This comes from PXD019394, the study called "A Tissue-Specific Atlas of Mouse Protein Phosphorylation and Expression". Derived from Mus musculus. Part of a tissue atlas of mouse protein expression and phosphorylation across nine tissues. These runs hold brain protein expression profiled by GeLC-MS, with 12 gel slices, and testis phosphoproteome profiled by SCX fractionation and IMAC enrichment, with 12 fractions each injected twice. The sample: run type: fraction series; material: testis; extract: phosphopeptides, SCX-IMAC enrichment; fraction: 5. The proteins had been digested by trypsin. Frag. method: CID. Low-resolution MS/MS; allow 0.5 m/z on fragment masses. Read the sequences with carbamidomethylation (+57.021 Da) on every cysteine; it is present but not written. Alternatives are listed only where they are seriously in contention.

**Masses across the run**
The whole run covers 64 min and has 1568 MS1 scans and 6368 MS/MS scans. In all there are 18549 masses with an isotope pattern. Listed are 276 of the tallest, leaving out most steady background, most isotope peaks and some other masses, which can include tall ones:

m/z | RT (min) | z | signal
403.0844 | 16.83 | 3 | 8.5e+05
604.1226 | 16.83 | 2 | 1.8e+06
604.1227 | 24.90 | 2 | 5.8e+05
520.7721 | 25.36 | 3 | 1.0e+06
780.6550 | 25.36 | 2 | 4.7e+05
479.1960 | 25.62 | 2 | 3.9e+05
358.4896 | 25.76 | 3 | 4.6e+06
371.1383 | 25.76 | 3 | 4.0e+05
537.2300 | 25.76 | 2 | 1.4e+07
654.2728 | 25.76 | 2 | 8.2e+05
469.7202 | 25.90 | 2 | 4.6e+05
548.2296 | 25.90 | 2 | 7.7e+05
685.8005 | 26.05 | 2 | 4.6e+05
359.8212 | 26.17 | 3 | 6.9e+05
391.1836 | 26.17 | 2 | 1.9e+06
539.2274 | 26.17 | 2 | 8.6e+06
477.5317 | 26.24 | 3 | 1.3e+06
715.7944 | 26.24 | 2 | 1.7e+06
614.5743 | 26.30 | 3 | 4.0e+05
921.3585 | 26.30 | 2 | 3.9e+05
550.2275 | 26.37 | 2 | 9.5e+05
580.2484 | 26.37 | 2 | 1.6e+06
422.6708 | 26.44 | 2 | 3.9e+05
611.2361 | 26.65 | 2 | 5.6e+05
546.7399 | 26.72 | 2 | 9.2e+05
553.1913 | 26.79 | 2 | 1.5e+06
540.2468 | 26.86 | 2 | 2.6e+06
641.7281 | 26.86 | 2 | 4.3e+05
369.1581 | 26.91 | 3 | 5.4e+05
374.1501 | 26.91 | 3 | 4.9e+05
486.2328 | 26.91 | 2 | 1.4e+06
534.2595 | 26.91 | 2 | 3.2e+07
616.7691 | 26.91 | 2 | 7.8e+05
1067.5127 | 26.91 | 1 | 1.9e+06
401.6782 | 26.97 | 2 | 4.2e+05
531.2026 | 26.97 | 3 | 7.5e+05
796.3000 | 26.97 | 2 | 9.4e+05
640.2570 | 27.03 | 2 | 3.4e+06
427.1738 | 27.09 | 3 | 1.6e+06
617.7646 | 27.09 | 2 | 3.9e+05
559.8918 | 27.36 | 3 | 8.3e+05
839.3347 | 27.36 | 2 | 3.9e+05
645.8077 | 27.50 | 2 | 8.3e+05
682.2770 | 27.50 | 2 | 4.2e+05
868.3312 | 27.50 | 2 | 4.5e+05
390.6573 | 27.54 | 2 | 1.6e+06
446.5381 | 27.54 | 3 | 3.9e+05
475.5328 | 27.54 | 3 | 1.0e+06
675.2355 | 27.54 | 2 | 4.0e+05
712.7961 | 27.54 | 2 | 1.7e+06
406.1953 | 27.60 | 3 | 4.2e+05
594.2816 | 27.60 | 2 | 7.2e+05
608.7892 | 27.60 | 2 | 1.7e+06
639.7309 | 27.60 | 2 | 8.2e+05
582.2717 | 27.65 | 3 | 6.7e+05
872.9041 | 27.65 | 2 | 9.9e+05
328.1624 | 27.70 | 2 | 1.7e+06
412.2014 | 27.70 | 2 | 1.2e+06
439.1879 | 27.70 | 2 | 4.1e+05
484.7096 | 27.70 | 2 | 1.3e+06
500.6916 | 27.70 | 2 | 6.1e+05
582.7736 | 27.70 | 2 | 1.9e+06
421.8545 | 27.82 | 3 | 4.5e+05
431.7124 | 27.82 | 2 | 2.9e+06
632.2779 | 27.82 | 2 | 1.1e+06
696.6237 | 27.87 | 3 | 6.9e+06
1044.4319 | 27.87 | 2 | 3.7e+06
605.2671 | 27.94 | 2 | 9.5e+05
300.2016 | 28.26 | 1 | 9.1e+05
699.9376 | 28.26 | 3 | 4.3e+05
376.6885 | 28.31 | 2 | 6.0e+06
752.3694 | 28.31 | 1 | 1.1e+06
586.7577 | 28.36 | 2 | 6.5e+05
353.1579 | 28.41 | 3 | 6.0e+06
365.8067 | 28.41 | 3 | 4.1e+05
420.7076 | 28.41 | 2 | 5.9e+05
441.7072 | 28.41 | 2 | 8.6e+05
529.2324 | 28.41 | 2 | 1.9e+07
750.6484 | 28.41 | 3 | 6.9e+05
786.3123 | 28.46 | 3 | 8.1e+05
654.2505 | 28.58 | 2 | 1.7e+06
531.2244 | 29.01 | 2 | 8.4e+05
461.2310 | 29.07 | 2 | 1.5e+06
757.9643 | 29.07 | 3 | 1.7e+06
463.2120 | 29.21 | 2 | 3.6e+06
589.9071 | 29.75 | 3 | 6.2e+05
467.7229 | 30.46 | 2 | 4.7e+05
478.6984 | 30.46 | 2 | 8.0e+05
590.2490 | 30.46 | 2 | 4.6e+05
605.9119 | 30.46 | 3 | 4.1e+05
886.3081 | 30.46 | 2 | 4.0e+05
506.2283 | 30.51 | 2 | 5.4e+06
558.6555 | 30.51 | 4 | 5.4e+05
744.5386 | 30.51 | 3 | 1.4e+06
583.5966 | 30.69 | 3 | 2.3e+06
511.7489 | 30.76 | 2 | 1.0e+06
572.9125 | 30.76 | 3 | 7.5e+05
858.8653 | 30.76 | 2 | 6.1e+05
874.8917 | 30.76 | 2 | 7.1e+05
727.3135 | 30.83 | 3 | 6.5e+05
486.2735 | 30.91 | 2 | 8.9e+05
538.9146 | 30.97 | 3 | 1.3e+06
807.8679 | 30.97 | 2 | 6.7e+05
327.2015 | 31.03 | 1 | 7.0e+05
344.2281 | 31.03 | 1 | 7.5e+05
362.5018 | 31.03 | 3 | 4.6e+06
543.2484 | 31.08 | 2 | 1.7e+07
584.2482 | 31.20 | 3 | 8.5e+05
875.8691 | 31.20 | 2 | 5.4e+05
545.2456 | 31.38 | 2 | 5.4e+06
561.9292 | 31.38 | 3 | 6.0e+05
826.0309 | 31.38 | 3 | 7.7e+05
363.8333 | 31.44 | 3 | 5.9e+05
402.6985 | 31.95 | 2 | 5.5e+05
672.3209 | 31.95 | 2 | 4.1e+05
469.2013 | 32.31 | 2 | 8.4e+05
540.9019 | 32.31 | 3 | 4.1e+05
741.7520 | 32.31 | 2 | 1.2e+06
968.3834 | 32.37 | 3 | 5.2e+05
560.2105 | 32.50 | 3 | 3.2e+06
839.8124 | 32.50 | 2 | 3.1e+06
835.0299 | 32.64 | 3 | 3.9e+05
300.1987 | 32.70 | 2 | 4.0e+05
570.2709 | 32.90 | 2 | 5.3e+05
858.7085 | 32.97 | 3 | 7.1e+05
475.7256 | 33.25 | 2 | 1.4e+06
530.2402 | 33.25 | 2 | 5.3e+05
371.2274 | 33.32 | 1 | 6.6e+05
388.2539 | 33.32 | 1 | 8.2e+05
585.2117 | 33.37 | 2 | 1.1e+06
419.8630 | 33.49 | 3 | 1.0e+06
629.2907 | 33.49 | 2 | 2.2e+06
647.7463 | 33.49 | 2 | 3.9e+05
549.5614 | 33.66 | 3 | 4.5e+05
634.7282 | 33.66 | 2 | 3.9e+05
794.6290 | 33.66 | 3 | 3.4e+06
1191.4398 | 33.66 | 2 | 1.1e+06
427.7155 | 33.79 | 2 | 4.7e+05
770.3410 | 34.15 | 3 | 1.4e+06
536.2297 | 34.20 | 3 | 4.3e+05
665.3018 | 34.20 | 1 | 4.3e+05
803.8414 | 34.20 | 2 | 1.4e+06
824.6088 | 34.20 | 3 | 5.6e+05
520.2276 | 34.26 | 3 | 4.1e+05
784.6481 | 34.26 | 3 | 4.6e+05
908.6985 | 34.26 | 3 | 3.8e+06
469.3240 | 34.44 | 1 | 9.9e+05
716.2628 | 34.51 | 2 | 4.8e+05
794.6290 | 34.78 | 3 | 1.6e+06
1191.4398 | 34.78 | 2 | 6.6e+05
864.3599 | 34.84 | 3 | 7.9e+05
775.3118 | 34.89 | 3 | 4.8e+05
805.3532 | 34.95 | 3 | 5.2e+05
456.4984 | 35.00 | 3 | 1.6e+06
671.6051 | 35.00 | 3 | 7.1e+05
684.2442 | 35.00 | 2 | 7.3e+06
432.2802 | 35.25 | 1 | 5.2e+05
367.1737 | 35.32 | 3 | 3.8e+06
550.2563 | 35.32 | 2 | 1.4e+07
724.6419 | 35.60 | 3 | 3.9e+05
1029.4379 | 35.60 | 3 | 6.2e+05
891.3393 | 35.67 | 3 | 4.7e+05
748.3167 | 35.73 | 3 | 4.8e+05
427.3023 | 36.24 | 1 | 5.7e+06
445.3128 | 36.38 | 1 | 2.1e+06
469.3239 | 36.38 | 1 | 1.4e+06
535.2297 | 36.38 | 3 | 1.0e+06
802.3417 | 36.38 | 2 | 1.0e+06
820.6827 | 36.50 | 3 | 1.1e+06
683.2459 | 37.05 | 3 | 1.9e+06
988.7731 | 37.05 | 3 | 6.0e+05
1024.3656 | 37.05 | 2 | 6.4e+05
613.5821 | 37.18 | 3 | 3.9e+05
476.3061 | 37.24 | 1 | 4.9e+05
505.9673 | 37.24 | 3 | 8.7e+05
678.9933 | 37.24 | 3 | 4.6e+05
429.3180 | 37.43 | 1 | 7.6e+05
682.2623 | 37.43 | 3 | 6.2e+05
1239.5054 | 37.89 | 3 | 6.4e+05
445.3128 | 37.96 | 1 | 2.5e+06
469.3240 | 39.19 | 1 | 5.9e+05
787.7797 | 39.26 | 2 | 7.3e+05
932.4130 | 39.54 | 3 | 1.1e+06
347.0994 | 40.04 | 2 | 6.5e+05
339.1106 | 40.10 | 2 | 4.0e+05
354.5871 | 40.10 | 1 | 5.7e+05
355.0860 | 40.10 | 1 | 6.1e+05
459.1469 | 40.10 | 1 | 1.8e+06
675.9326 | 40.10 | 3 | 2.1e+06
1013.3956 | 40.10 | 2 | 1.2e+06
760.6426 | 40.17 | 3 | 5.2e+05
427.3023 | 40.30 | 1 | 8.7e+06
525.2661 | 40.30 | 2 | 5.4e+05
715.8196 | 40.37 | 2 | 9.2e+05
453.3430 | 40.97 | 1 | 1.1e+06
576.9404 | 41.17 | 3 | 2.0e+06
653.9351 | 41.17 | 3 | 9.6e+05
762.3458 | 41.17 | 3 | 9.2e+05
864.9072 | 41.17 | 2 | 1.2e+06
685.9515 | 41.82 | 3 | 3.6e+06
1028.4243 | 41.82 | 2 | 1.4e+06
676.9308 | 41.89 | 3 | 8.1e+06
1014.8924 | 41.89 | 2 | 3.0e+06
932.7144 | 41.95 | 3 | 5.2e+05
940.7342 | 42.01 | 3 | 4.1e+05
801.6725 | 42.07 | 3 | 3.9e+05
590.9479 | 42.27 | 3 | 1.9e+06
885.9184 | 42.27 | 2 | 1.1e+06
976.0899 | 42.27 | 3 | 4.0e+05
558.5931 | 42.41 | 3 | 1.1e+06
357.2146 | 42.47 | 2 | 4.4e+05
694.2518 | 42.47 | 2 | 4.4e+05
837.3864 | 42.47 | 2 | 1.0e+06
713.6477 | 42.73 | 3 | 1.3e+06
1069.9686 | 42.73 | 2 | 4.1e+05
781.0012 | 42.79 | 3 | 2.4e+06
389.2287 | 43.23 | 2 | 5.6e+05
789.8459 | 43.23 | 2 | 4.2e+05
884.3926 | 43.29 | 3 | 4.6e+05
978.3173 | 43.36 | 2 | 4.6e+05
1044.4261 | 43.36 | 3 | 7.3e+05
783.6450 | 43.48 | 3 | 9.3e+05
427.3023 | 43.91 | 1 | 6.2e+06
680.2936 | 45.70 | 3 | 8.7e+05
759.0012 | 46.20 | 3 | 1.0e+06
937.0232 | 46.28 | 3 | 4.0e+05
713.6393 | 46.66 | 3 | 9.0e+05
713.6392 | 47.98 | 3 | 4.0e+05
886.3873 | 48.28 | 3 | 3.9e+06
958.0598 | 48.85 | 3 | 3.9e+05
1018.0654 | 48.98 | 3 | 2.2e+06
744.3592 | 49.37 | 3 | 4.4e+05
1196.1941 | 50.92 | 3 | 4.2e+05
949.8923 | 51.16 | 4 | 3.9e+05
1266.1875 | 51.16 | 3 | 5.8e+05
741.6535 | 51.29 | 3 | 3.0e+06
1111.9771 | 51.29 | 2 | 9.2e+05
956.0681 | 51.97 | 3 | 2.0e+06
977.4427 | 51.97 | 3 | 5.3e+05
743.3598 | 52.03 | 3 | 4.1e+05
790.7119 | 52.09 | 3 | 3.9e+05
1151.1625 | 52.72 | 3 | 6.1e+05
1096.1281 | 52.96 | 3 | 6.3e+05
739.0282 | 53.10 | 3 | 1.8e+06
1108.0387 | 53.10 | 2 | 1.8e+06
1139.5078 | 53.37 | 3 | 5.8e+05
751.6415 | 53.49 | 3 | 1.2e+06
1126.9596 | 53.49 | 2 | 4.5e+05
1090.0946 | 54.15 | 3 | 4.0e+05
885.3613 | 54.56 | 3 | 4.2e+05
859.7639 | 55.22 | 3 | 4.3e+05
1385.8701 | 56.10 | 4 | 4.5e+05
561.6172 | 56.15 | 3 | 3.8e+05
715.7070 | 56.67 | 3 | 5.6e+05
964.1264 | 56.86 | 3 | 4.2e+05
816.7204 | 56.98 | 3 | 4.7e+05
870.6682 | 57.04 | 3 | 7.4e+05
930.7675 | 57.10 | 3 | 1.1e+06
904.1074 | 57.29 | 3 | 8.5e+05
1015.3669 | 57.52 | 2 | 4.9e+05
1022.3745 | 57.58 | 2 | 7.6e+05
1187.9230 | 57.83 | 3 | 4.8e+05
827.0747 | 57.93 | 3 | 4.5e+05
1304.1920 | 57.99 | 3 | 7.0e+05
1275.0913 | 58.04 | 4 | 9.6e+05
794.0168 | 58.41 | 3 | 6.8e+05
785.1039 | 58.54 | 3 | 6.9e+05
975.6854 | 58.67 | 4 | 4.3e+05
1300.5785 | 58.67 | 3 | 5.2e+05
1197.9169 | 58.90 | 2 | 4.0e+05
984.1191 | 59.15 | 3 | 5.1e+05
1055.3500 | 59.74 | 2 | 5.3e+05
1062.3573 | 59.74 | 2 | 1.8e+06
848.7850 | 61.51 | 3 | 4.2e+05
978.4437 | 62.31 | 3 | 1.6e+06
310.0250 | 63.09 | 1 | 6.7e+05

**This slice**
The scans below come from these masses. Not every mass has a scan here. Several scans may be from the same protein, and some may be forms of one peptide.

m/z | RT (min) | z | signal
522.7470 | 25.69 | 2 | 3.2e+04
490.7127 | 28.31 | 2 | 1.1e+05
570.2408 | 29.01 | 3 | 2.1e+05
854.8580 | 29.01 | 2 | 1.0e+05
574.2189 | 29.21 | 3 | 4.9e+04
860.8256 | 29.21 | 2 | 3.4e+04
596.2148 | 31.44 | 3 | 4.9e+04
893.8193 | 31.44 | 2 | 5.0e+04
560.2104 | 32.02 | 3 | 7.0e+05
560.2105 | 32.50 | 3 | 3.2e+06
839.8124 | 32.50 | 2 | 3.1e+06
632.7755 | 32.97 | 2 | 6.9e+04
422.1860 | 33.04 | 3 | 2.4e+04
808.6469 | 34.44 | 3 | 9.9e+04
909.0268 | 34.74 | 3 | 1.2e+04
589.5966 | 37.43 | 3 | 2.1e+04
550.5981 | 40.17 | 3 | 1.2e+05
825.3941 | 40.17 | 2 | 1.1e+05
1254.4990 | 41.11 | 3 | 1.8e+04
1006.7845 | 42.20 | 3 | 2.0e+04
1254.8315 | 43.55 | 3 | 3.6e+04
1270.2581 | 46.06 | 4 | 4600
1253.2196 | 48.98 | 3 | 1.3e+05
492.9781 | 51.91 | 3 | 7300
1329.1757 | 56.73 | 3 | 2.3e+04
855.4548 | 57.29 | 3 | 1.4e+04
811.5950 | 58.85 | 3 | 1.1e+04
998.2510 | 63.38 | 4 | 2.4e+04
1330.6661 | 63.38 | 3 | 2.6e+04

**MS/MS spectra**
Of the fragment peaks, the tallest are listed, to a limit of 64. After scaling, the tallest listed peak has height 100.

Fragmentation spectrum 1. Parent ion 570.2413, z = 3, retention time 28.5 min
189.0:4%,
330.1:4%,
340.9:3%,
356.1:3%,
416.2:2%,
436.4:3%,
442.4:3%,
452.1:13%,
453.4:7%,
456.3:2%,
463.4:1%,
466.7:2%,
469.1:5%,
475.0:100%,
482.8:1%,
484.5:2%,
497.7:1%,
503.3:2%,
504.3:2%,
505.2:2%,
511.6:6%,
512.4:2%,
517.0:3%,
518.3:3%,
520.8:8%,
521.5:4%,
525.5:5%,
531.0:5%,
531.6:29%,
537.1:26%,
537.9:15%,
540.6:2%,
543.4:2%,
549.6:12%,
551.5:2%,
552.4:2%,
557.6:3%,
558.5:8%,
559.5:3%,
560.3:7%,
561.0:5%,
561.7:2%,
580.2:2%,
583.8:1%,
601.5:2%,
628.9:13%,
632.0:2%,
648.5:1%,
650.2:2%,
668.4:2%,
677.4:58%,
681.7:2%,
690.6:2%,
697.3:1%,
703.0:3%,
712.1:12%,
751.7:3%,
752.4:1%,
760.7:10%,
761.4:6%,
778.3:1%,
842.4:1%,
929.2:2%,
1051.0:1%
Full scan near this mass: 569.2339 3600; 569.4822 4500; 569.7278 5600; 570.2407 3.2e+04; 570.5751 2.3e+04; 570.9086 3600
Peaks accounted for: 543.4 y5, 537.1 y9^2+, 628.9 y11^2+ +PS, 677.4 y12^2+ +P, 760.7 y13^2+ +S[Phospho], 189.0 b2 +TS, 356.1 b3 +S[Phospho], 531.6 y10-H3PO4^2+, 712.1 y13-H3PO4^2+, 475.0 y13-H3PO4^3+, 452.1 b5-H3PO4 or y12^3+
Best hit: TSS[Phospho]PPSS[Phospho]PQHSPALR (85%) / TSS[Phospho]PPS[Phospho]SPQHSPALR (10%)
Positional isomers that this scan does not fully resolve.

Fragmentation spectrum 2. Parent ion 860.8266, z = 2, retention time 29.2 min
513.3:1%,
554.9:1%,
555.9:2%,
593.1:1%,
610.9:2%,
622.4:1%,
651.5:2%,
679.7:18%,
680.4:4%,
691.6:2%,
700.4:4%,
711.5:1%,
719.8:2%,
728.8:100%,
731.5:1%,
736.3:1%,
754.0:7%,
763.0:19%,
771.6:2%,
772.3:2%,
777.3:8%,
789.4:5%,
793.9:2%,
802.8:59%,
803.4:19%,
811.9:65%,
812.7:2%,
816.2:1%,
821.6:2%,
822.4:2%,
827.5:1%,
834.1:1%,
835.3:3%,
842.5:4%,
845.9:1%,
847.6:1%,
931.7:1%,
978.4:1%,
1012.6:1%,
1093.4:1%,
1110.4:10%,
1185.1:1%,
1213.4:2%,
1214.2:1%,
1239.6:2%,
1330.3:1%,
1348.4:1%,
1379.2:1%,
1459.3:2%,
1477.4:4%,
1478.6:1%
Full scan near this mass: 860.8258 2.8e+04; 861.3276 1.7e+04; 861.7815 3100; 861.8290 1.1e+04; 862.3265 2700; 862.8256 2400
Peaks accounted for: 789.4 y6, 1110.4 y9 +PGS[Phospho], 555.9 y9^2+, 700.4 y11^2+ +CE, 728.8 y12^2+ +G, 777.3 y13^2+ +P, 610.9 b5, 1477.4 b12, 772.3 y6-NH3, 651.5 y11-H3PO4^2+, 679.7 y12-H3PO4^2+, 719.8 y12-H2O^2+, 834.1 b8-H3PO4, 1459.3 b12-H2O, 811.9 prec-H3PO4^2+
Best hit: S[Phospho]PGCEPGS[Phospho]PRYEPK (98%)

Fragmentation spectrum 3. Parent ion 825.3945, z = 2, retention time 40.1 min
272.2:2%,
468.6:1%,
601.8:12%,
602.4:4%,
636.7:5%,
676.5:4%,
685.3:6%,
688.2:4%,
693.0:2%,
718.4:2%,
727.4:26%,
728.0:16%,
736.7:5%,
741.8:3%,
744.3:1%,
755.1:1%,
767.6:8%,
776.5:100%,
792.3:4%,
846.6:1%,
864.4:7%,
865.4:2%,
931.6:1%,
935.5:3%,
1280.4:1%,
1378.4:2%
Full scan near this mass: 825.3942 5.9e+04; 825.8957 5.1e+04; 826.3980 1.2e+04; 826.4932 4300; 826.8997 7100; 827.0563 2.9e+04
Peaks accounted for: 272.2 y2 +PR, 767.6 y6, 864.4 y7 +P, 935.5 y8 +A, 601.8 y11^2+ +PVA, 685.3 y12^2+ +S[Phospho], 741.8 y13^2+ +L, 1378.4 b12, 636.7 y12-H3PO4^2+, 676.5 y12-H2O^2+, 693.0 y13-H3PO4^2+, 688.2 b7-H3PO4, 1280.4 b12-H3PO4, 776.5 prec-H3PO4^2+
Best hit: S[Phospho]LS[Phospho]PVAAPPLREPR (99%)

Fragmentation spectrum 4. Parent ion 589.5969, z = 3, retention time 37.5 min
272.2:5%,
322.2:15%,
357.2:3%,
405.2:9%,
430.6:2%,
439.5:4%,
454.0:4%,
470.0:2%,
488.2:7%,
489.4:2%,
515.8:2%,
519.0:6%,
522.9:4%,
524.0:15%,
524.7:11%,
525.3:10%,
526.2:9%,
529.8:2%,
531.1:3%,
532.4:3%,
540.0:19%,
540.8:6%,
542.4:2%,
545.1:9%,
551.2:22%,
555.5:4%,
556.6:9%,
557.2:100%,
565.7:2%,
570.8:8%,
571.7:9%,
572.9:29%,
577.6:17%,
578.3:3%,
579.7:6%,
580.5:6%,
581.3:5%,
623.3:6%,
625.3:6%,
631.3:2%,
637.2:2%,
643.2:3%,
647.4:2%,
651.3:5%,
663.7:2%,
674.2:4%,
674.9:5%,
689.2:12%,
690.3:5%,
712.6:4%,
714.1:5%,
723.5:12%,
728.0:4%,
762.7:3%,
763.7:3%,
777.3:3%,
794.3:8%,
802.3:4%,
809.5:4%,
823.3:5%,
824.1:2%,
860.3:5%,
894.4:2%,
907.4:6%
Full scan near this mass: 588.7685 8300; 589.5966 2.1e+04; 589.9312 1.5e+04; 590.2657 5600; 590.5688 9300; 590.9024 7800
Peaks accounted for: 322.2 y2 +FR, 625.3 y5 +TSD, 809.5 y7 +PS, 405.2 y7^2+, 524.7 y9^2+ +AS[Phospho], 572.9 y10^2+ +P, 623.3 b5, 571.7 b10^2+, 723.5 b13^2+ +TSD, 525.3 b5-H3PO4, 430.6 b8-H3PO4^2+, 522.9 b10-H3PO4^2+, 674.2 b13-H3PO4^2+, 557.2 prec-H3PO4^3+
Best hit: LTKS[Phospho]LPAS[Phospho]PSTSDFR (80%) / LT[Phospho]KSLPAS[Phospho]PSTSDFR (15%)
Positional isomers that this scan does not fully resolve.

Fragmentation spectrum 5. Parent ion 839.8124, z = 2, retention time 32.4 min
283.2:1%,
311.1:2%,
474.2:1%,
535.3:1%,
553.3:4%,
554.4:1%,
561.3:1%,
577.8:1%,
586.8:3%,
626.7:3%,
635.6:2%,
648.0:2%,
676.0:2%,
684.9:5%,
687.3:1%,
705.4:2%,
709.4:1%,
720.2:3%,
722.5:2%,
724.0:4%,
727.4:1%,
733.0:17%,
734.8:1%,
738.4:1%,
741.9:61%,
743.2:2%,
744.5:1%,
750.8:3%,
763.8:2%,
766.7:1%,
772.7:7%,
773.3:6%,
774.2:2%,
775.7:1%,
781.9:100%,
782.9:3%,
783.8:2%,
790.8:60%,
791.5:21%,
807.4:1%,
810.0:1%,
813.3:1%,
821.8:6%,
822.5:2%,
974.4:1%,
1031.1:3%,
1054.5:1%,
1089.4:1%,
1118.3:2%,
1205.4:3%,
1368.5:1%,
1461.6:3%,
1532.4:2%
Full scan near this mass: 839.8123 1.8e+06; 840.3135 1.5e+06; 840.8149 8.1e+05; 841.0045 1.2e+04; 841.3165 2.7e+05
Peaks accounted for: 553.3 y5, 720.2 y6 +S[Phospho], 1031.1 y9 +GS[Phospho]S, 1118.3 y10 +S, 684.9 y12^2+ +YS, 1461.6 b12, 1532.4 b13 +A, 709.4 y7-H3PO4, 635.6 y12-H3PO4^2+, 790.8 prec-H3PO4^2+, 554.4 y5 isotope
Best hit: FYYSSGS[Phospho]SS[Phospho]PTHAK (85%) / FYYSSGS[Phospho]S[Phospho]SPTHAK (5%) / FYYSSGSS[Phospho]S[Phospho]PTHAK (5%)
Positional isomers that this scan does not fully resolve.

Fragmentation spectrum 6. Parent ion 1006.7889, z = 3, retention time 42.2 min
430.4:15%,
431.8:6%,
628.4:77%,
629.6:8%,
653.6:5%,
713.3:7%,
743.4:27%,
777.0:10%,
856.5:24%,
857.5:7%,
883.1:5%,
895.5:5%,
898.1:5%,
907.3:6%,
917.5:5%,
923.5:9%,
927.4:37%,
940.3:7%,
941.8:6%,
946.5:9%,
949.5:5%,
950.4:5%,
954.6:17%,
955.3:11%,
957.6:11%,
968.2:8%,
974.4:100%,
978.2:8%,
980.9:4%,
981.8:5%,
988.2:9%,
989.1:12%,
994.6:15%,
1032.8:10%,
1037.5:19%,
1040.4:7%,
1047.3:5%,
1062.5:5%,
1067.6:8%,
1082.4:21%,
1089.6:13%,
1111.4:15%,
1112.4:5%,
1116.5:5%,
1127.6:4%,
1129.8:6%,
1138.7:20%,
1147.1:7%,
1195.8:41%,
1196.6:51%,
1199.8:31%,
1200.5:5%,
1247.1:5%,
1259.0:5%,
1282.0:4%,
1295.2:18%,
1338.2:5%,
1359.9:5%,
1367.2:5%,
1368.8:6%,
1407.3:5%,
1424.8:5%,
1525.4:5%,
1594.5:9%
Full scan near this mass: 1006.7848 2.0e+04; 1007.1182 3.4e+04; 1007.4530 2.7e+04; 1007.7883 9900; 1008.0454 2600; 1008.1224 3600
Peaks accounted for: 430.4 y4, 628.4 y6 +PT, 743.4 y7 +D, 856.5 y8 +I, 927.4 y9 +A, 1040.4 y10 +L, 1127.6 y11 +S, 777.0 y15^2+, 954.6 y18^2+ +PEE, 1067.6 y20^2+ +PE, 1199.8 y22^2+ +PS[Phospho], 1111.4 b10, 1594.5 b14, 946.5 b17^2+ +PAE, 1082.4 b20^2+ +SLA, 1138.7 b21^2+ +I, 1295.2 b24^2+ +DPT, 980.9 b18-H2O^2+, 1037.5 b19-H2O^2+, 1032.8 b20-H3PO4^2+, 1089.6 b21-H3PO4^2+, 1147.1 b22-H3PO4^2+, 1195.8 b23-H3PO4^2+ or b22^2+, 974.4 prec-H3PO4^3+, 629.6 y6 isotope, 857.5 y8 isotope, 1112.4 b10 isotope
Best hit: AVEGPS[Phospho]PS[Phospho]PEPEEKPAESLAIDPTPGTR (90%)

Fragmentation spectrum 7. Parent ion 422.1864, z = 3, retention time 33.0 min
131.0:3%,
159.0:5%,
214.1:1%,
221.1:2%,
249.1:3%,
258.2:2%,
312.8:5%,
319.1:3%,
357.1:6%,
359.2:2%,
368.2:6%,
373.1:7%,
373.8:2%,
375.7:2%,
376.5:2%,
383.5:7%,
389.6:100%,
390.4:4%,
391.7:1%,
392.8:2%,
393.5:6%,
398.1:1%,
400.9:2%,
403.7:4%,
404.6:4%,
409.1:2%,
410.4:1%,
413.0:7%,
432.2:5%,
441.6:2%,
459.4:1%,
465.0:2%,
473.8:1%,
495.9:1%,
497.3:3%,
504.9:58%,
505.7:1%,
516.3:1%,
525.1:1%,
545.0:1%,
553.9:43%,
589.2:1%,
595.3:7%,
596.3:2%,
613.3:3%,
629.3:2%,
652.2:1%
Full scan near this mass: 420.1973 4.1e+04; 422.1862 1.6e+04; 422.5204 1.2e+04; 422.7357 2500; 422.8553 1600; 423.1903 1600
Peaks accounted for: 319.1 y3 +SGR, 432.2 y4 +L, 613.3 y5 +T[Phospho], 553.9 y9^2+, 159.0 b2 +SA, 392.8 y7-H3PO4^2+, 504.9 y9-H3PO4^2+, 221.1 b5-H3PO4^2+, 368.2 b7-H3PO4^2+, 131.0 a2, 389.6 prec-H3PO4^3+
Best hit: SAGS[Phospho]RLT[Phospho]LSGR (99%)

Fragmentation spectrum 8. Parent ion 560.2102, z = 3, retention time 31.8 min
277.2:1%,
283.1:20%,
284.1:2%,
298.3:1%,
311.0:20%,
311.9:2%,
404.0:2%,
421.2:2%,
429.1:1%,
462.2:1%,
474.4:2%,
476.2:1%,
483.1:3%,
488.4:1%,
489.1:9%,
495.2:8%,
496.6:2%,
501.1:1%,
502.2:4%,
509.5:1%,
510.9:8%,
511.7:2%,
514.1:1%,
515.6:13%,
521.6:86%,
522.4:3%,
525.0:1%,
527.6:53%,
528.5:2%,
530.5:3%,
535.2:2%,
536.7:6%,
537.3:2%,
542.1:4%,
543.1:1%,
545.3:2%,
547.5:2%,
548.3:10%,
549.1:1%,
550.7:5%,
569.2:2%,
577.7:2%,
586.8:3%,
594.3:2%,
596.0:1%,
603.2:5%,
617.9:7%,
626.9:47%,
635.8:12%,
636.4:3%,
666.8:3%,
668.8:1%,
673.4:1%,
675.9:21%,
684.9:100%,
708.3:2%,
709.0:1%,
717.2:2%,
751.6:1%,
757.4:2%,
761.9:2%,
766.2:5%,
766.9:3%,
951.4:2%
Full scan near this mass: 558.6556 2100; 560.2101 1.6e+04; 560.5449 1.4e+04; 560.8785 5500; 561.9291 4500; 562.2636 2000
Peaks accounted for: 684.9 y12^2+, 766.2 y13^2+ +Y, 311.0 b2 +FY, 474.4 b3 +Y, 510.9 y10-H3PO4^2+, 635.8 y12-H3PO4^2+, 675.9 y12-H2O^2+, 283.1 a2, 527.6 prec-H3PO4^3+
Best hit: FYYSS[Phospho]GSSS[Phospho]PTHAK (55%) / FYYS[Phospho]SGSSS[Phospho]PTHAK (25%) / FYYSS[Phospho]GSS[Phospho]SPTHAK (5%)
Positional isomers that this scan does not fully resolve.

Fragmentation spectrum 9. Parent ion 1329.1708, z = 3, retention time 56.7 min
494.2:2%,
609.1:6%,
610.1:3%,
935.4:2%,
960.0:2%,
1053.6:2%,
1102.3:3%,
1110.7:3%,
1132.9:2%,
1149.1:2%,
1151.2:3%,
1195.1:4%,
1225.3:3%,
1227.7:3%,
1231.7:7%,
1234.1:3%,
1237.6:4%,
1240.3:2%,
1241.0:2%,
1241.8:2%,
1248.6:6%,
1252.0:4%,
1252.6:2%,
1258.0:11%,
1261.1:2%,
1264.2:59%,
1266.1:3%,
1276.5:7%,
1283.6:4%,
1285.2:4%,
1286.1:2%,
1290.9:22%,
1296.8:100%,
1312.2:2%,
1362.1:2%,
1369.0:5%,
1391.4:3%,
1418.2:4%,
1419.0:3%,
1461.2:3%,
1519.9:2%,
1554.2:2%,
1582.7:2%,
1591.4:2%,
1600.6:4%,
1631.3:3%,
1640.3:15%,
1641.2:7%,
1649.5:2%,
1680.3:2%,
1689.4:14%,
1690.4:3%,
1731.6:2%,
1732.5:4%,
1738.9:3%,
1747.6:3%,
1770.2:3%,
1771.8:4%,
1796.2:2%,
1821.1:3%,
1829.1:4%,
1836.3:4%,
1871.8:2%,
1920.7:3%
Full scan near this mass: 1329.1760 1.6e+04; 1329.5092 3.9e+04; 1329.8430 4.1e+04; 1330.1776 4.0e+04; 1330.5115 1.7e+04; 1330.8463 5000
Peaks accounted for: 1248.6 y10, 1418.2 y23^2+, 1689.4 y27^2+, 1258.0 y30^3+ +DYD, 494.2 b4, 609.1 b5 +D, 1231.7 y10-NH3, 1369.0 y23-H3PO4^2+, 1640.3 y27-H3PO4^2+, 1747.6 b14-H2O, 1771.8 b29-H3PO4^2+, 1296.8 prec-H3PO4^3+, 610.1 b5 isotope
Best hit: SKDYDPYS[Phospho]DGETCS[Phospho]QGS[Phospho]EDNFDKELQQYIQAK (30%) / SKDYDPYS[Phospho]DGET[Phospho]CS[Phospho]QGSEDNFDKELQQYIQAK (15%) / SKDYDPY[Phospho]SDGETCS[Phospho]QGS[Phospho]EDNFDKELQQYIQAK (10%) / SKDYDPYS[Phospho]DGET[Phospho]CSQGS[Phospho]EDNFDKELQQYIQAK (10%)
Positional isomers that this scan does not fully resolve.

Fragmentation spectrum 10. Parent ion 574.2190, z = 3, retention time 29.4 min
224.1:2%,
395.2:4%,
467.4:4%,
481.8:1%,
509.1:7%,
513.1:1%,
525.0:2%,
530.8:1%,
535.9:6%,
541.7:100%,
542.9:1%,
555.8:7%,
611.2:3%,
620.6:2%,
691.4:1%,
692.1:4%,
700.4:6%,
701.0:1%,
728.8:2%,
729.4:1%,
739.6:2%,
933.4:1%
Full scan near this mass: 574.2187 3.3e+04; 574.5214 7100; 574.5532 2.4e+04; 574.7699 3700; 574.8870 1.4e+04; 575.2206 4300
Peaks accounted for: 535.9 y4, 692.1 y5 +R, 395.2 y6^2+ +P, 555.8 y9^2+ +PGS[Phospho], 700.4 y11^2+ +CE, 541.7 prec-H3PO4^3+
Best hit: S[Phospho]PGCEPGS[Phospho]PRYEPK (95%)

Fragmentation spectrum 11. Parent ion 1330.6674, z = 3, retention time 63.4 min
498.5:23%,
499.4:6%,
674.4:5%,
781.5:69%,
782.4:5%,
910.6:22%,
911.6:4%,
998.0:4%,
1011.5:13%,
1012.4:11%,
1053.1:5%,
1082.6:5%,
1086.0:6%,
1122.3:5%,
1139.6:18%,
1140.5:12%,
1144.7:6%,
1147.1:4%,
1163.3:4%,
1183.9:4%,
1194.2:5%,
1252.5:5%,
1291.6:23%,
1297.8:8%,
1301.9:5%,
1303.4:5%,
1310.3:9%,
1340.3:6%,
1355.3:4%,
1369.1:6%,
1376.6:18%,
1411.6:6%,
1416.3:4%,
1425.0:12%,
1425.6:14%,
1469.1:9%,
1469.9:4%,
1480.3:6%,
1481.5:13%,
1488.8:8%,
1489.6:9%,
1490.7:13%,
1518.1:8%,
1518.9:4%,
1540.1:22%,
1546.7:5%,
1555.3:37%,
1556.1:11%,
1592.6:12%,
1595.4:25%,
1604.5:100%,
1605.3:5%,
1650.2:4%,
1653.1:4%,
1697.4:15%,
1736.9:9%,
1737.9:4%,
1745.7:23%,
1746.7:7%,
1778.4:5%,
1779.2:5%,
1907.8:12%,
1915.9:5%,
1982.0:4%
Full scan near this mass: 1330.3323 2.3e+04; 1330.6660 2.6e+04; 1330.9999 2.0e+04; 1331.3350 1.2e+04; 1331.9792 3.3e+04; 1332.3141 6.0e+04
Peaks accounted for: 498.5 y4, 781.5 y7 +PGE, 910.6 y8 +E, 1011.5 y9 +T, 1082.6 y10 +A, 1139.6 y11 +G, 1252.5 y12 +L, 1982.0 y19, 1469.1 y29^2+, 1518.1 y30^2+ +P, 1778.4 y35^2+, 674.4 b7, 1194.2 b24^2+, 1425.6 b28^2+, 1489.6 b30^2+ +GA, 1540.1 b31^2+ +T, 1604.5 b32^2+ +E, 1653.1 b33^2+ +P, 1907.8 b38^2+, 1053.1 b22-H3PO4^2+, 1416.3 b28-H2O^2+, 1480.3 b30-H2O^2+, 1490.7 b31-H3PO4^2+, 1555.3 b32-H3PO4^2+, 1595.4 b32-H2O^2+, 1376.6 y26^2+ or b28-H3PO4^2+, 1592.6 y31-H2O^2+ or y31-NH3^2+, 1736.9 b35-H2O^2+ or a18, 1745.7 b35^2+ or b36-H3PO4^2+, 499.4 y4 isotope, 782.4 y7 isotope, 911.6 y8 isotope, 1140.5 y11 isotope
Best hit: VFADGLALS[Phospho]PAGGAADRDELPVLADAYLGATEPGEPLLR picked at isotope +2 (99%)

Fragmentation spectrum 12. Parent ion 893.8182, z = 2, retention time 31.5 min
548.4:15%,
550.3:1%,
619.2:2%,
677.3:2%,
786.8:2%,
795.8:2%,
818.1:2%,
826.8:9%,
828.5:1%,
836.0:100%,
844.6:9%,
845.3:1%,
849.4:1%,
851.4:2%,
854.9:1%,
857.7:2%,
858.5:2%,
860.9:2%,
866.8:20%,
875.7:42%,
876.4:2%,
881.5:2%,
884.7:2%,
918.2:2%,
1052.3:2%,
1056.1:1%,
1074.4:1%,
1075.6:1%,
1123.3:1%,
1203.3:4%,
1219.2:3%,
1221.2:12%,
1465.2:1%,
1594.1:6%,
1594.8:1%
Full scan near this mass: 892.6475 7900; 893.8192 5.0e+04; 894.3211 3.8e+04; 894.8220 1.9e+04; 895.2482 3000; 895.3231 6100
Peaks accounted for: 548.4 y4, 677.3 y5 +E, 851.4 y7 +SS, 918.2 b8-H2O, 1221.2 b11-H2O, 844.6 prec-H3PO4^2+
Best hit: ERS[Phospho]DS[Phospho]GGSSSEPFER (45%) / ERS[Phospho]DSGGS[Phospho]SSEPFER (25%) / ERS[Phospho]DSGGSSS[Phospho]EPFER (15%) / ERSDS[Phospho]GGS[Phospho]SSEPFER (5%)
Positional isomers that this scan does not fully resolve.

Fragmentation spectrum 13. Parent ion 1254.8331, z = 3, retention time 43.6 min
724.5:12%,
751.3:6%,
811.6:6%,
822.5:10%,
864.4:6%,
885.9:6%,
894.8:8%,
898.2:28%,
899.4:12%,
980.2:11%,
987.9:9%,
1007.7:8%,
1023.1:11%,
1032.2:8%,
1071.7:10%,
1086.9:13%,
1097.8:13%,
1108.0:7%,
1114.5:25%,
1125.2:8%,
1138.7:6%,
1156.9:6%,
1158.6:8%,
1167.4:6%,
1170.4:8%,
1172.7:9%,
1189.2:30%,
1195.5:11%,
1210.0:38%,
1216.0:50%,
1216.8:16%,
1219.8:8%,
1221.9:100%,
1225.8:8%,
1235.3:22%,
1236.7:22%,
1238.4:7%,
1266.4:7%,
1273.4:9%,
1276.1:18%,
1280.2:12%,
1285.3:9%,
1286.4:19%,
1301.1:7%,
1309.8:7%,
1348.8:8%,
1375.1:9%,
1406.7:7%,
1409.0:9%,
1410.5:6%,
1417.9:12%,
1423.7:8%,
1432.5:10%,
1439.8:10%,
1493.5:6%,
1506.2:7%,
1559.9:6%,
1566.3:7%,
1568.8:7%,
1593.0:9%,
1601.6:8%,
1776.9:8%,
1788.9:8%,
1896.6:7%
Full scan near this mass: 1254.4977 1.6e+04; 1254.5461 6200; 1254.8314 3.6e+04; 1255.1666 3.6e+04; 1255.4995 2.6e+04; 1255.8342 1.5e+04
Peaks accounted for: 724.5 y6, 811.6 y7 +S, 898.2 y8 +S, 1114.5 y10 +SE, 1286.4 y12 +TA, 1601.6 y14 +WE, 987.9 y17^2+ +NEE, 1023.1 y18^2+ +A, 1086.9 y19^2+ +Q, 1506.2 y26^2+, 751.3 b7, 864.4 b8 +L, 1273.4 b11 +S[Phospho]NQ, 1788.9 b16, 894.8 b16^2+, 1238.4 b21^2+, 1432.5 b25^2+, 885.9 b16-H2O^2+, 1032.2 b19-H3PO4^2+, 1125.2 b20-H3PO4^2+, 1280.2 b22-H2O^2+, 1423.7 b25-H2O^2+, 1221.9 prec-H3PO4^3+
Best hit: TAAKS[Phospho]PDLS[Phospho]NQNSDQANEEWETASESSDFASER picked at isotope +1 (45%) / TAAKS[Phospho]PDLSNQNS[Phospho]DQANEEWETASESSDFASER picked at isotope +1 (30%)
Positional isomers that this scan does not fully resolve.

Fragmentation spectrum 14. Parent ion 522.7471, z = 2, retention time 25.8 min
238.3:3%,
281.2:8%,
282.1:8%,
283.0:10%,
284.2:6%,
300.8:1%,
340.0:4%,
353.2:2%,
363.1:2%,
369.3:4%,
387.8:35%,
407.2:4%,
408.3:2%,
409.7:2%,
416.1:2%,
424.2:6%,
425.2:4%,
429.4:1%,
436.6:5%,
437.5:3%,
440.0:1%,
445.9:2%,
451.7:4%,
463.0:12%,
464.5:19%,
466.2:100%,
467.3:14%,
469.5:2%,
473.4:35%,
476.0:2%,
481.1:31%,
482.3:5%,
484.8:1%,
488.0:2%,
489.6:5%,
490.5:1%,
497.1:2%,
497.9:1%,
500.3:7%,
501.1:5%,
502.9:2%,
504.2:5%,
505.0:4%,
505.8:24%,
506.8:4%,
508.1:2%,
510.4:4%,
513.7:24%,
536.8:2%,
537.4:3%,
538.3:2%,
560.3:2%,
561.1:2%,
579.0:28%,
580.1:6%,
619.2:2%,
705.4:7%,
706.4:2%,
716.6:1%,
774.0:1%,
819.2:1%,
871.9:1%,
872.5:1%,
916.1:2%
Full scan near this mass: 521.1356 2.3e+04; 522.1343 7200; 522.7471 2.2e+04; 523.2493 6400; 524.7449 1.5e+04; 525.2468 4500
Peaks accounted for: 369.3 y3 +PPR, 466.2 y4 +P, 537.4 y5 +A, 705.4 y7 +PA, 353.2 y7^2+, 340.0 b3 +ATS[Phospho], 508.1 b5 +PA, 579.0 b6 +A, 387.8 y8-H3PO4^2+, 481.1 b6-H3PO4, 561.1 b6-H2O, 473.4 prec-H3PO4^2+, 513.7 prec-H2O^2+, 467.3 y4 isotope, 482.3 b6-H3PO4 isotope, 580.1 b6 isotope, 706.4 y7 isotope
Best hit: ATS[Phospho]PAAPPPR (99%)

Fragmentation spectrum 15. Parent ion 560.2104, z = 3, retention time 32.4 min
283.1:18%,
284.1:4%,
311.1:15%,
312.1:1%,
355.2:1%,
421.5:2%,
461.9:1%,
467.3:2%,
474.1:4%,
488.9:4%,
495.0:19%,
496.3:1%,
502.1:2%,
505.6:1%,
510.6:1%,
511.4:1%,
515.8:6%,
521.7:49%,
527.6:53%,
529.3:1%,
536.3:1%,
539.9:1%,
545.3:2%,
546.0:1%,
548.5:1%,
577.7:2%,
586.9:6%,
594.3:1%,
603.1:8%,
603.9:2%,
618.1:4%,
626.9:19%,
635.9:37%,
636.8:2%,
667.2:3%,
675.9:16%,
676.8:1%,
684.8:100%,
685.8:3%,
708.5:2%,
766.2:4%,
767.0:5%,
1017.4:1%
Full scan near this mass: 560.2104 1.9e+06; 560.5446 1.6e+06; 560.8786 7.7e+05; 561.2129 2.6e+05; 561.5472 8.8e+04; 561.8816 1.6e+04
Peaks accounted for: 684.8 y12^2+, 766.2 y13^2+ +Y, 311.1 b2 +FY, 474.1 b3 +Y, 635.9 y12-H3PO4^2+, 675.9 y12-H2O^2+, 283.1 a2, 527.6 prec-H3PO4^3+
Best hit: FYYSSGS[Phospho]SS[Phospho]PTHAK (35%) / FYYSSGSS[Phospho]S[Phospho]PTHAK (20%) / FYYSSGSSS[Phospho]PT[Phospho]HAK (15%) / FYYSSGS[Phospho]SSPT[Phospho]HAK (5%)
Positional isomers that this scan does not fully resolve.

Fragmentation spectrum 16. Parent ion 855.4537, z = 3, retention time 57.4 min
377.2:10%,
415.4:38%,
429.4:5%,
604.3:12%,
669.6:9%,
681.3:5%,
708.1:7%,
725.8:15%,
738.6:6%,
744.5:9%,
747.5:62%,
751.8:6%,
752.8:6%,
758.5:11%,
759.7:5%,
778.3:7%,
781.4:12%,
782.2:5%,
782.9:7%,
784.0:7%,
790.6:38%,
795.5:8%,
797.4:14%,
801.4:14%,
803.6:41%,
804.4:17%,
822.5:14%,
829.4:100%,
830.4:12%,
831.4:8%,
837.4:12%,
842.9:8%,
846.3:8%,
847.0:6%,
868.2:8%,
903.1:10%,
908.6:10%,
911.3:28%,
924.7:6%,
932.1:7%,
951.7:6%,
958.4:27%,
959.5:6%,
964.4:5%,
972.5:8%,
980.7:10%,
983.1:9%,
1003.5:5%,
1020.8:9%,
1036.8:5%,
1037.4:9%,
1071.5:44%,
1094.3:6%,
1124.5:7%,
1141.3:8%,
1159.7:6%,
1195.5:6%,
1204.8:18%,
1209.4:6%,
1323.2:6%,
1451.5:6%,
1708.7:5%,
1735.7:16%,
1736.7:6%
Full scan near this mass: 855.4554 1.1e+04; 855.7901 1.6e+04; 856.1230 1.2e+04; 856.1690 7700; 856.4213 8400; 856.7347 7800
Peaks accounted for: 604.3 y6, 829.4 y9 +PGA, 415.4 y9^2+, 958.4 y10 +E, 1071.5 y11 +L, 1204.8 y24^2+, 1037.4 b9, 1124.5 b10 +S, 747.5 b14^2+, 1735.7 b16 +LE, 868.2 b16^2+, 781.4 a7, 803.6 y24^3+ or b15^2+, 830.4 y9 isotope, 959.5 y10 isotope, 1736.7 b16 isotope
Best hit: [Carbamyl]-LKPEQLGDISVGNVLEPGAGAVMAR (75%)

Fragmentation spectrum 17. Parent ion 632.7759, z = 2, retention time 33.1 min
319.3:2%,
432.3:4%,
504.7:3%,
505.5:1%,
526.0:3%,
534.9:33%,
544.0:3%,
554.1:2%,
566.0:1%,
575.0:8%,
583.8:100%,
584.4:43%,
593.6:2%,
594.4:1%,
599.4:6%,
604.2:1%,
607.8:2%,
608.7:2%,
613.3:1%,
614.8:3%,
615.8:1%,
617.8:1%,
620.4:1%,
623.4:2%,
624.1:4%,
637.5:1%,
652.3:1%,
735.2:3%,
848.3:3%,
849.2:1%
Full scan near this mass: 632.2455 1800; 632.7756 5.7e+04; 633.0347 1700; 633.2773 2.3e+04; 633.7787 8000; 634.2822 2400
Peaks accounted for: 319.3 y3 +SGR, 432.3 y4 +L, 735.2 b7-H3PO4, 848.3 b8-H3PO4, 583.8 prec-H3PO4^2+, 849.2 b8-H3PO4 isotope
Best hit: SAGS[Phospho]RLT[Phospho]LSGR (60%) / S[Phospho]AGSRLT[Phospho]LSGR (30%)
Positional isomers that this scan does not fully resolve.

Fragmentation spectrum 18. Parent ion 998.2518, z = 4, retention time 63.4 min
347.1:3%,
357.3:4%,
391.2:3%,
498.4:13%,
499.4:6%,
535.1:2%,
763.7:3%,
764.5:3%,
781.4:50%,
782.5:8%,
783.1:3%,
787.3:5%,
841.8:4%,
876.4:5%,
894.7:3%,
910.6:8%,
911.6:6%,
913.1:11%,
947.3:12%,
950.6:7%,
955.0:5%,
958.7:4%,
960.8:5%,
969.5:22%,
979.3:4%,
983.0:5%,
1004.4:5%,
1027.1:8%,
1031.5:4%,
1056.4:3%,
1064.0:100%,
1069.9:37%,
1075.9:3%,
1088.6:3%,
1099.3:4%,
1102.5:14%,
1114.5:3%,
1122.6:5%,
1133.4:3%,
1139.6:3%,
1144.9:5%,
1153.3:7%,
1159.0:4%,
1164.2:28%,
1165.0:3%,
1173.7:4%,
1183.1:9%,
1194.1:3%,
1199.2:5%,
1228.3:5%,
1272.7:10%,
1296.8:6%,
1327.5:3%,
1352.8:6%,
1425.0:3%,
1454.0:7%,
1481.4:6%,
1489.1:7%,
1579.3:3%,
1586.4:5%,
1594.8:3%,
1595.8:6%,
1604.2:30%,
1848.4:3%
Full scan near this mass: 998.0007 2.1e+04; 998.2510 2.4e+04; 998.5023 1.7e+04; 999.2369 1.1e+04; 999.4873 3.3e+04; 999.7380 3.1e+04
Peaks accounted for: 498.4 y4, 781.4 y7 +PGE, 391.2 y7^2+, 910.6 y8 +E, 1139.6 y11 +GAT, 894.7 y25^3+, 787.3 b8, 947.3 b19^2+, 1102.5 b22^2+ +LPV, 1194.1 b24^2+ +LA, 1454.0 b29^2+, 1604.2 b32^2+ +ATE, 955.0 b20-H3PO4^2+, 499.4 y4 isotope, 782.5 y7 isotope, 911.6 y8 isotope
Best hit: VFADGLALS[Phospho]PAGGAADRDELPVLADAYLGATEPGEPLLR picked at isotope +2 (85%)

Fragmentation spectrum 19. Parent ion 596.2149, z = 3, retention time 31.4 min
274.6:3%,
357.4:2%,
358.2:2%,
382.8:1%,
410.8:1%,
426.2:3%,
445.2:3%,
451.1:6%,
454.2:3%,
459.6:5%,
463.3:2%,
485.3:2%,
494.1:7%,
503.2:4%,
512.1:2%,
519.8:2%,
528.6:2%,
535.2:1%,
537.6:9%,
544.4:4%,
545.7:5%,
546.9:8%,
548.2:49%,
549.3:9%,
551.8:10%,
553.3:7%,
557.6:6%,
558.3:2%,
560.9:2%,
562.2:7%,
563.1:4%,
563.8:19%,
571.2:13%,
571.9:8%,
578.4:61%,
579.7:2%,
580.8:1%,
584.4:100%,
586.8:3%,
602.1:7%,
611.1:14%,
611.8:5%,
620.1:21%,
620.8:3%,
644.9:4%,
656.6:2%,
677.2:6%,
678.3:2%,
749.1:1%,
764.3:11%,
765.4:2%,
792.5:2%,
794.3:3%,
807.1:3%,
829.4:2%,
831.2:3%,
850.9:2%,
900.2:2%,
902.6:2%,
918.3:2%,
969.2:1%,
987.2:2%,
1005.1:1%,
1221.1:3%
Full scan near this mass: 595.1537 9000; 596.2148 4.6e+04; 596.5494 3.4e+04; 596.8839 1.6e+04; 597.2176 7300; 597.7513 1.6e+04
Peaks accounted for: 451.1 y3 +FER, 548.2 y4 +P, 274.6 y4^2+, 677.2 y5 +E, 764.3 y6 +S, 426.2 y7^2+ +S, 553.3 y14^3+, 512.1 b9^2+, 459.6 b8-H2O^2+, 571.2 b11-H3PO4^2+, 611.1 b11-H2O^2+, 620.1 b11^2+ or b12-H3PO4^2+, 563.8 prec-H3PO4^3+, 549.3 y4 isotope, 678.3 y5 isotope, 765.4 y6 isotope
Best hit: ERS[Phospho]DS[Phospho]GGSSSEPFER (65%) / ERS[Phospho]DSGGS[Phospho]SSEPFER (15%) / ERSDS[Phospho]GGS[Phospho]SSEPFER (15%)
Positional isomers that this scan does not fully resolve.

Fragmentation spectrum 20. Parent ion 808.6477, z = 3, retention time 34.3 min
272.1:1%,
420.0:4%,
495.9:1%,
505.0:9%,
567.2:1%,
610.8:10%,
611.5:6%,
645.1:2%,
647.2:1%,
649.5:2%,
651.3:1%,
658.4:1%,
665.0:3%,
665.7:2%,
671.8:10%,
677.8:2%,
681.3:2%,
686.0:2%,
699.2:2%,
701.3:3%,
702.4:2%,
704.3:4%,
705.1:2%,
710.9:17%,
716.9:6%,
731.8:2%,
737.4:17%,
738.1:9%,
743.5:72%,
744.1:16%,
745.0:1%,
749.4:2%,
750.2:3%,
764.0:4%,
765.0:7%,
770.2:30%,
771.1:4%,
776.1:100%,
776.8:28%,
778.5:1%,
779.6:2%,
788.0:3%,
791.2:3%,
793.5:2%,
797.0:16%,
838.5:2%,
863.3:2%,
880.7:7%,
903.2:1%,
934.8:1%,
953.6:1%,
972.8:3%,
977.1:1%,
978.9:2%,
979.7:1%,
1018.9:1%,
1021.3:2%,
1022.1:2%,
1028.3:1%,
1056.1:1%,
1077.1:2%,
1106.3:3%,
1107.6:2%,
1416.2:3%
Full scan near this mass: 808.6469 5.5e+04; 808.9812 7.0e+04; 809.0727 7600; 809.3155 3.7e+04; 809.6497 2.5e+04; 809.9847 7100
Peaks accounted for: 701.3 y6, 838.5 y7 +H, 420.0 y7^2+, 505.0 y9^2+ +LG, 610.8 y11^2+ +PD, 797.0 y14^2+ +ERS, 880.7 y15^2+ +S[Phospho], 737.4 y18^3+ +S[Phospho]S[Phospho]D, 665.0 b5, 1416.2 b11, 788.0 y14-H2O^2+, 972.8 y17-H3PO4^2+, 1106.3 b9-H3PO4, 776.1 prec-H3PO4^3+, 702.4 y6 isotope
Best hit: TNS[Phospho]S[Phospho]DS[Phospho]ERSPDLGHSTQIPR (45%) / TNS[Phospho]S[Phospho]DSERS[Phospho]PDLGHSTQIPR (20%) / T[Phospho]NSS[Phospho]DS[Phospho]ERSPDLGHSTQIPR (10%) / T[Phospho]NS[Phospho]SDS[Phospho]ERSPDLGHSTQIPR (5%)
Positional isomers that this scan does not fully resolve.

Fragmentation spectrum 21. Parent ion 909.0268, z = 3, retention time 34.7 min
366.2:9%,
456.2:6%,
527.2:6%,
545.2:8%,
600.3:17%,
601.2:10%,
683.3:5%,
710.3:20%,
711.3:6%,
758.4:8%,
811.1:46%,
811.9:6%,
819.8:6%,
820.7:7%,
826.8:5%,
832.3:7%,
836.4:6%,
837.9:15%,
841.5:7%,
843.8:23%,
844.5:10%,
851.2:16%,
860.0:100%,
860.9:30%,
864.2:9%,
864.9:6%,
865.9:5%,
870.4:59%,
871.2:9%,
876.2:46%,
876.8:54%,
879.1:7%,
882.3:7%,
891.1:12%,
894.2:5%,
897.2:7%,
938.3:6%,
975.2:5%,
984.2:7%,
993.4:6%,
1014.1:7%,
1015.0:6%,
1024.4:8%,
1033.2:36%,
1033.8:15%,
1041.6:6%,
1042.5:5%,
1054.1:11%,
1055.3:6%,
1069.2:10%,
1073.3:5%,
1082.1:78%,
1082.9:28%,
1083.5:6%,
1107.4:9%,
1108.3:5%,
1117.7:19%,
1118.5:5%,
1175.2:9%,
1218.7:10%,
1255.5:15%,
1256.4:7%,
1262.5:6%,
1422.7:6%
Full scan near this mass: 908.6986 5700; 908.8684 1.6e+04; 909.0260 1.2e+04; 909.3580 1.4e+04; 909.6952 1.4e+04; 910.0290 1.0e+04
Peaks accounted for: no assignments
Best hit: no confident match

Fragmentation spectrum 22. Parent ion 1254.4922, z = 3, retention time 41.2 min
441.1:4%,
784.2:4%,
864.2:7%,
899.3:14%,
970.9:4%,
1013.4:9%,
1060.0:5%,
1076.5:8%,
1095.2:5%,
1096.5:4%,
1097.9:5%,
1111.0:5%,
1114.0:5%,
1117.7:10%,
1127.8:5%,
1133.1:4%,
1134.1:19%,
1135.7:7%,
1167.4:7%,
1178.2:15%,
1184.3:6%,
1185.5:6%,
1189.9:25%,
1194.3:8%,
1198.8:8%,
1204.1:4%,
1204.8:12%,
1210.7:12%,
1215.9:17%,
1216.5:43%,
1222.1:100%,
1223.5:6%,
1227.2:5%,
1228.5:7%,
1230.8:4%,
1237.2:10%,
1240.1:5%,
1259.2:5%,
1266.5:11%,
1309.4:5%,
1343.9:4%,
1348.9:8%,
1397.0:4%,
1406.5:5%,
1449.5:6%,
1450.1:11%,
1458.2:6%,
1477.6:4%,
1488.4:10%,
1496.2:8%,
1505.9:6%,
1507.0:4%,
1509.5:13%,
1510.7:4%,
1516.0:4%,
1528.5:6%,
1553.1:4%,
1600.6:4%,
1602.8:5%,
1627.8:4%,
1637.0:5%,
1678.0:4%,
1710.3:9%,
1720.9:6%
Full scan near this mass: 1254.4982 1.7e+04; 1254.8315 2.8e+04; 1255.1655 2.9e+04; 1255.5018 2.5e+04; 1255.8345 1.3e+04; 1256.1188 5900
Peaks accounted for: 1194.3 y10, 1184.3 y20^2+, 1348.9 y23^2+ +QNS, 1449.5 y25^2+ +SN, 864.2 b8, 1509.5 b14, 1134.1 b20^2+, 1096.5 y10-H3PO4, 1167.4 y11-H3PO4, 1637.0 b30-H3PO4^2+, 1189.9 b21-NH3^2+ or b21-H2O^2+, 1222.1 prec-H3PO4^3+
Best hit: TAAKS[Phospho]PDLSNQNSDQANEEWETASESS[Phospho]DFASER (25%) / TAAKS[Phospho]PDLSNQNSDQANEEWETASES[Phospho]SDFASER (20%) / TAAKS[Phospho]PDLSNQNSDQANEEWETASESSDFAS[Phospho]ER (20%) / TAAKS[Phospho]PDLSNQNSDQANEEWETAS[Phospho]ESSDFASER (10%)
Positional isomers that this scan does not fully resolve.

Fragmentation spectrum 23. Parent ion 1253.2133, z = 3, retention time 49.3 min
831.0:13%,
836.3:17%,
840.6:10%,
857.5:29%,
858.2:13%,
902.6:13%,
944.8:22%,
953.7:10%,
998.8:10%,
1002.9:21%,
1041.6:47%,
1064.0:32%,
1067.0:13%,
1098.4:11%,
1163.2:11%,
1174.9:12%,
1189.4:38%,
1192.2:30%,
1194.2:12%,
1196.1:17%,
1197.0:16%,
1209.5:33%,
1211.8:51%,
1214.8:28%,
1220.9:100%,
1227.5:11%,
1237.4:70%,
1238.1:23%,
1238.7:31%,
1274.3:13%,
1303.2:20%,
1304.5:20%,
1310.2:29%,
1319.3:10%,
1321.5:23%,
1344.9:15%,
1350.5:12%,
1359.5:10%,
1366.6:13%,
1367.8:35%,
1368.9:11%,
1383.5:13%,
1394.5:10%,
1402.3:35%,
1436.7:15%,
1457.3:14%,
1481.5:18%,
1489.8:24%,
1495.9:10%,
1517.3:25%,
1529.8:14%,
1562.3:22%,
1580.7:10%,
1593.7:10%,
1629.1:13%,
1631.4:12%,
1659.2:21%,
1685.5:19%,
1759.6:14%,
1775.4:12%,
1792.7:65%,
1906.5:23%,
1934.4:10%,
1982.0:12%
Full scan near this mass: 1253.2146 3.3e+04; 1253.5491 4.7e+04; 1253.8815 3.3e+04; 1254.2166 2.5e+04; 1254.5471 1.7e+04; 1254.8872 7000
Peaks accounted for: no assignments
Best hit: unassigned

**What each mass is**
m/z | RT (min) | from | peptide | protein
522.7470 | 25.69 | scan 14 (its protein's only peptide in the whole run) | ATS[Phospho]PAAPPPR | Synm (rests on one peptide)
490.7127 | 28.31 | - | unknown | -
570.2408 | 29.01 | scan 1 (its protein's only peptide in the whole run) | TSS[Phospho]PPSS[Phospho]PQHSPALR (site uncertain) | Prdm2 (rests on one peptide)
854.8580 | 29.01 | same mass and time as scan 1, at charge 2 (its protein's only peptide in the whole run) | TSS[Phospho]PPSS[Phospho]PQHSPALR (site uncertain) | Prdm2 (rests on one peptide)
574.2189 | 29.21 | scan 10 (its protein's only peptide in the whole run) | S[Phospho]PGCEPGS[Phospho]PRYEPK | Znf768 (rests on one peptide)
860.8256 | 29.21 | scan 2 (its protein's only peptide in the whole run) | S[Phospho]PGCEPGS[Phospho]PRYEPK | Znf768 (rests on one peptide)
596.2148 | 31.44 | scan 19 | ERS[Phospho]DS[Phospho]GGSSSEPFER (site uncertain) | Prrc2a
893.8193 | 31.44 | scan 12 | ERS[Phospho]DS[Phospho]GGSSSEPFER (site uncertain) | Prrc2a
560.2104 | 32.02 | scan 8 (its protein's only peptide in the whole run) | FYYSS[Phospho]GSSS[Phospho]PTHAK (site uncertain) | Cldn11 (rests on one peptide)
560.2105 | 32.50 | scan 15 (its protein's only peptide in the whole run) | FYYSSGS[Phospho]SS[Phospho]PTHAK (only a guess) | Cldn11, if the peptide is right (rests on one peptide)
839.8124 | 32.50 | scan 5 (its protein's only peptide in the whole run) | FYYSSGS[Phospho]SS[Phospho]PTHAK (site uncertain) | Cldn11 (rests on one peptide)
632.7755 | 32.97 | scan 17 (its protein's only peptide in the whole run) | SAGS[Phospho]RLT[Phospho]LSGR (site uncertain) | Npr1 (rests on one peptide)
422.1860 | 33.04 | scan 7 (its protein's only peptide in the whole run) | SAGS[Phospho]RLT[Phospho]LSGR | Npr1 (rests on one peptide)
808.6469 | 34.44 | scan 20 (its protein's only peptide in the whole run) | TNS[Phospho]S[Phospho]DS[Phospho]ERSPDLGHSTQIPR (site uncertain) | Pacs1 (rests on one peptide)
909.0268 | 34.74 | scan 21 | unknown | -
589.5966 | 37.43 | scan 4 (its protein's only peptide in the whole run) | LTKS[Phospho]LPAS[Phospho]PSTSDFR (site uncertain) | Ssx2ip (rests on one peptide)
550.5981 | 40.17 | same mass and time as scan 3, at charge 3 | S[Phospho]LS[Phospho]PVAAPPLREPR | Rbm15b
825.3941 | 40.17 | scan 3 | S[Phospho]LS[Phospho]PVAAPPLREPR | Rbm15b
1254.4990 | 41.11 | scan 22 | TAAKS[Phospho]PDLSNQNSDQANEEWETASESS[Phospho]DFASER (only a guess) | Prrc2a, if the peptide is right
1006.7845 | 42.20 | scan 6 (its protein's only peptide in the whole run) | AVEGPS[Phospho]PS[Phospho]PEPEEKPAESLAIDPTPGTR | Rreb1 (rests on one peptide)
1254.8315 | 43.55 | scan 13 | TAAKS[Phospho]PDLS[Phospho]NQNSDQANEEWETASESSDFASER picked at isotope +1 (only a guess) | Prrc2a, if the peptide is right
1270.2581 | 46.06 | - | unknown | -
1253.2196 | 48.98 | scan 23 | unknown | -
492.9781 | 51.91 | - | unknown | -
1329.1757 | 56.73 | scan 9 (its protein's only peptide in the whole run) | SKDYDPYS[Phospho]DGETCS[Phospho]QGS[Phospho]EDNFDKELQQYIQAK (only a guess) | Zc3h8, if the peptide is right (rests on one peptide)
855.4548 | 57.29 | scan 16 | [Carbamyl]-LKPEQLGDISVGNVLEPGAGAVMAR (uncertain) | Acaa1a, if the peptide is right
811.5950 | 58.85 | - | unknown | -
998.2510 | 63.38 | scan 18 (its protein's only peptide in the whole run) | VFADGLALS[Phospho]PAGGAADRDELPVLADAYLGATEPGEPLLR picked at isotope +2 | Tesmin (rests on one peptide)
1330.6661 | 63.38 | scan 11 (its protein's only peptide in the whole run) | VFADGLALS[Phospho]PAGGAADRDELPVLADAYLGATEPGEPLLR picked at isotope +2 | Tesmin (rests on one peptide)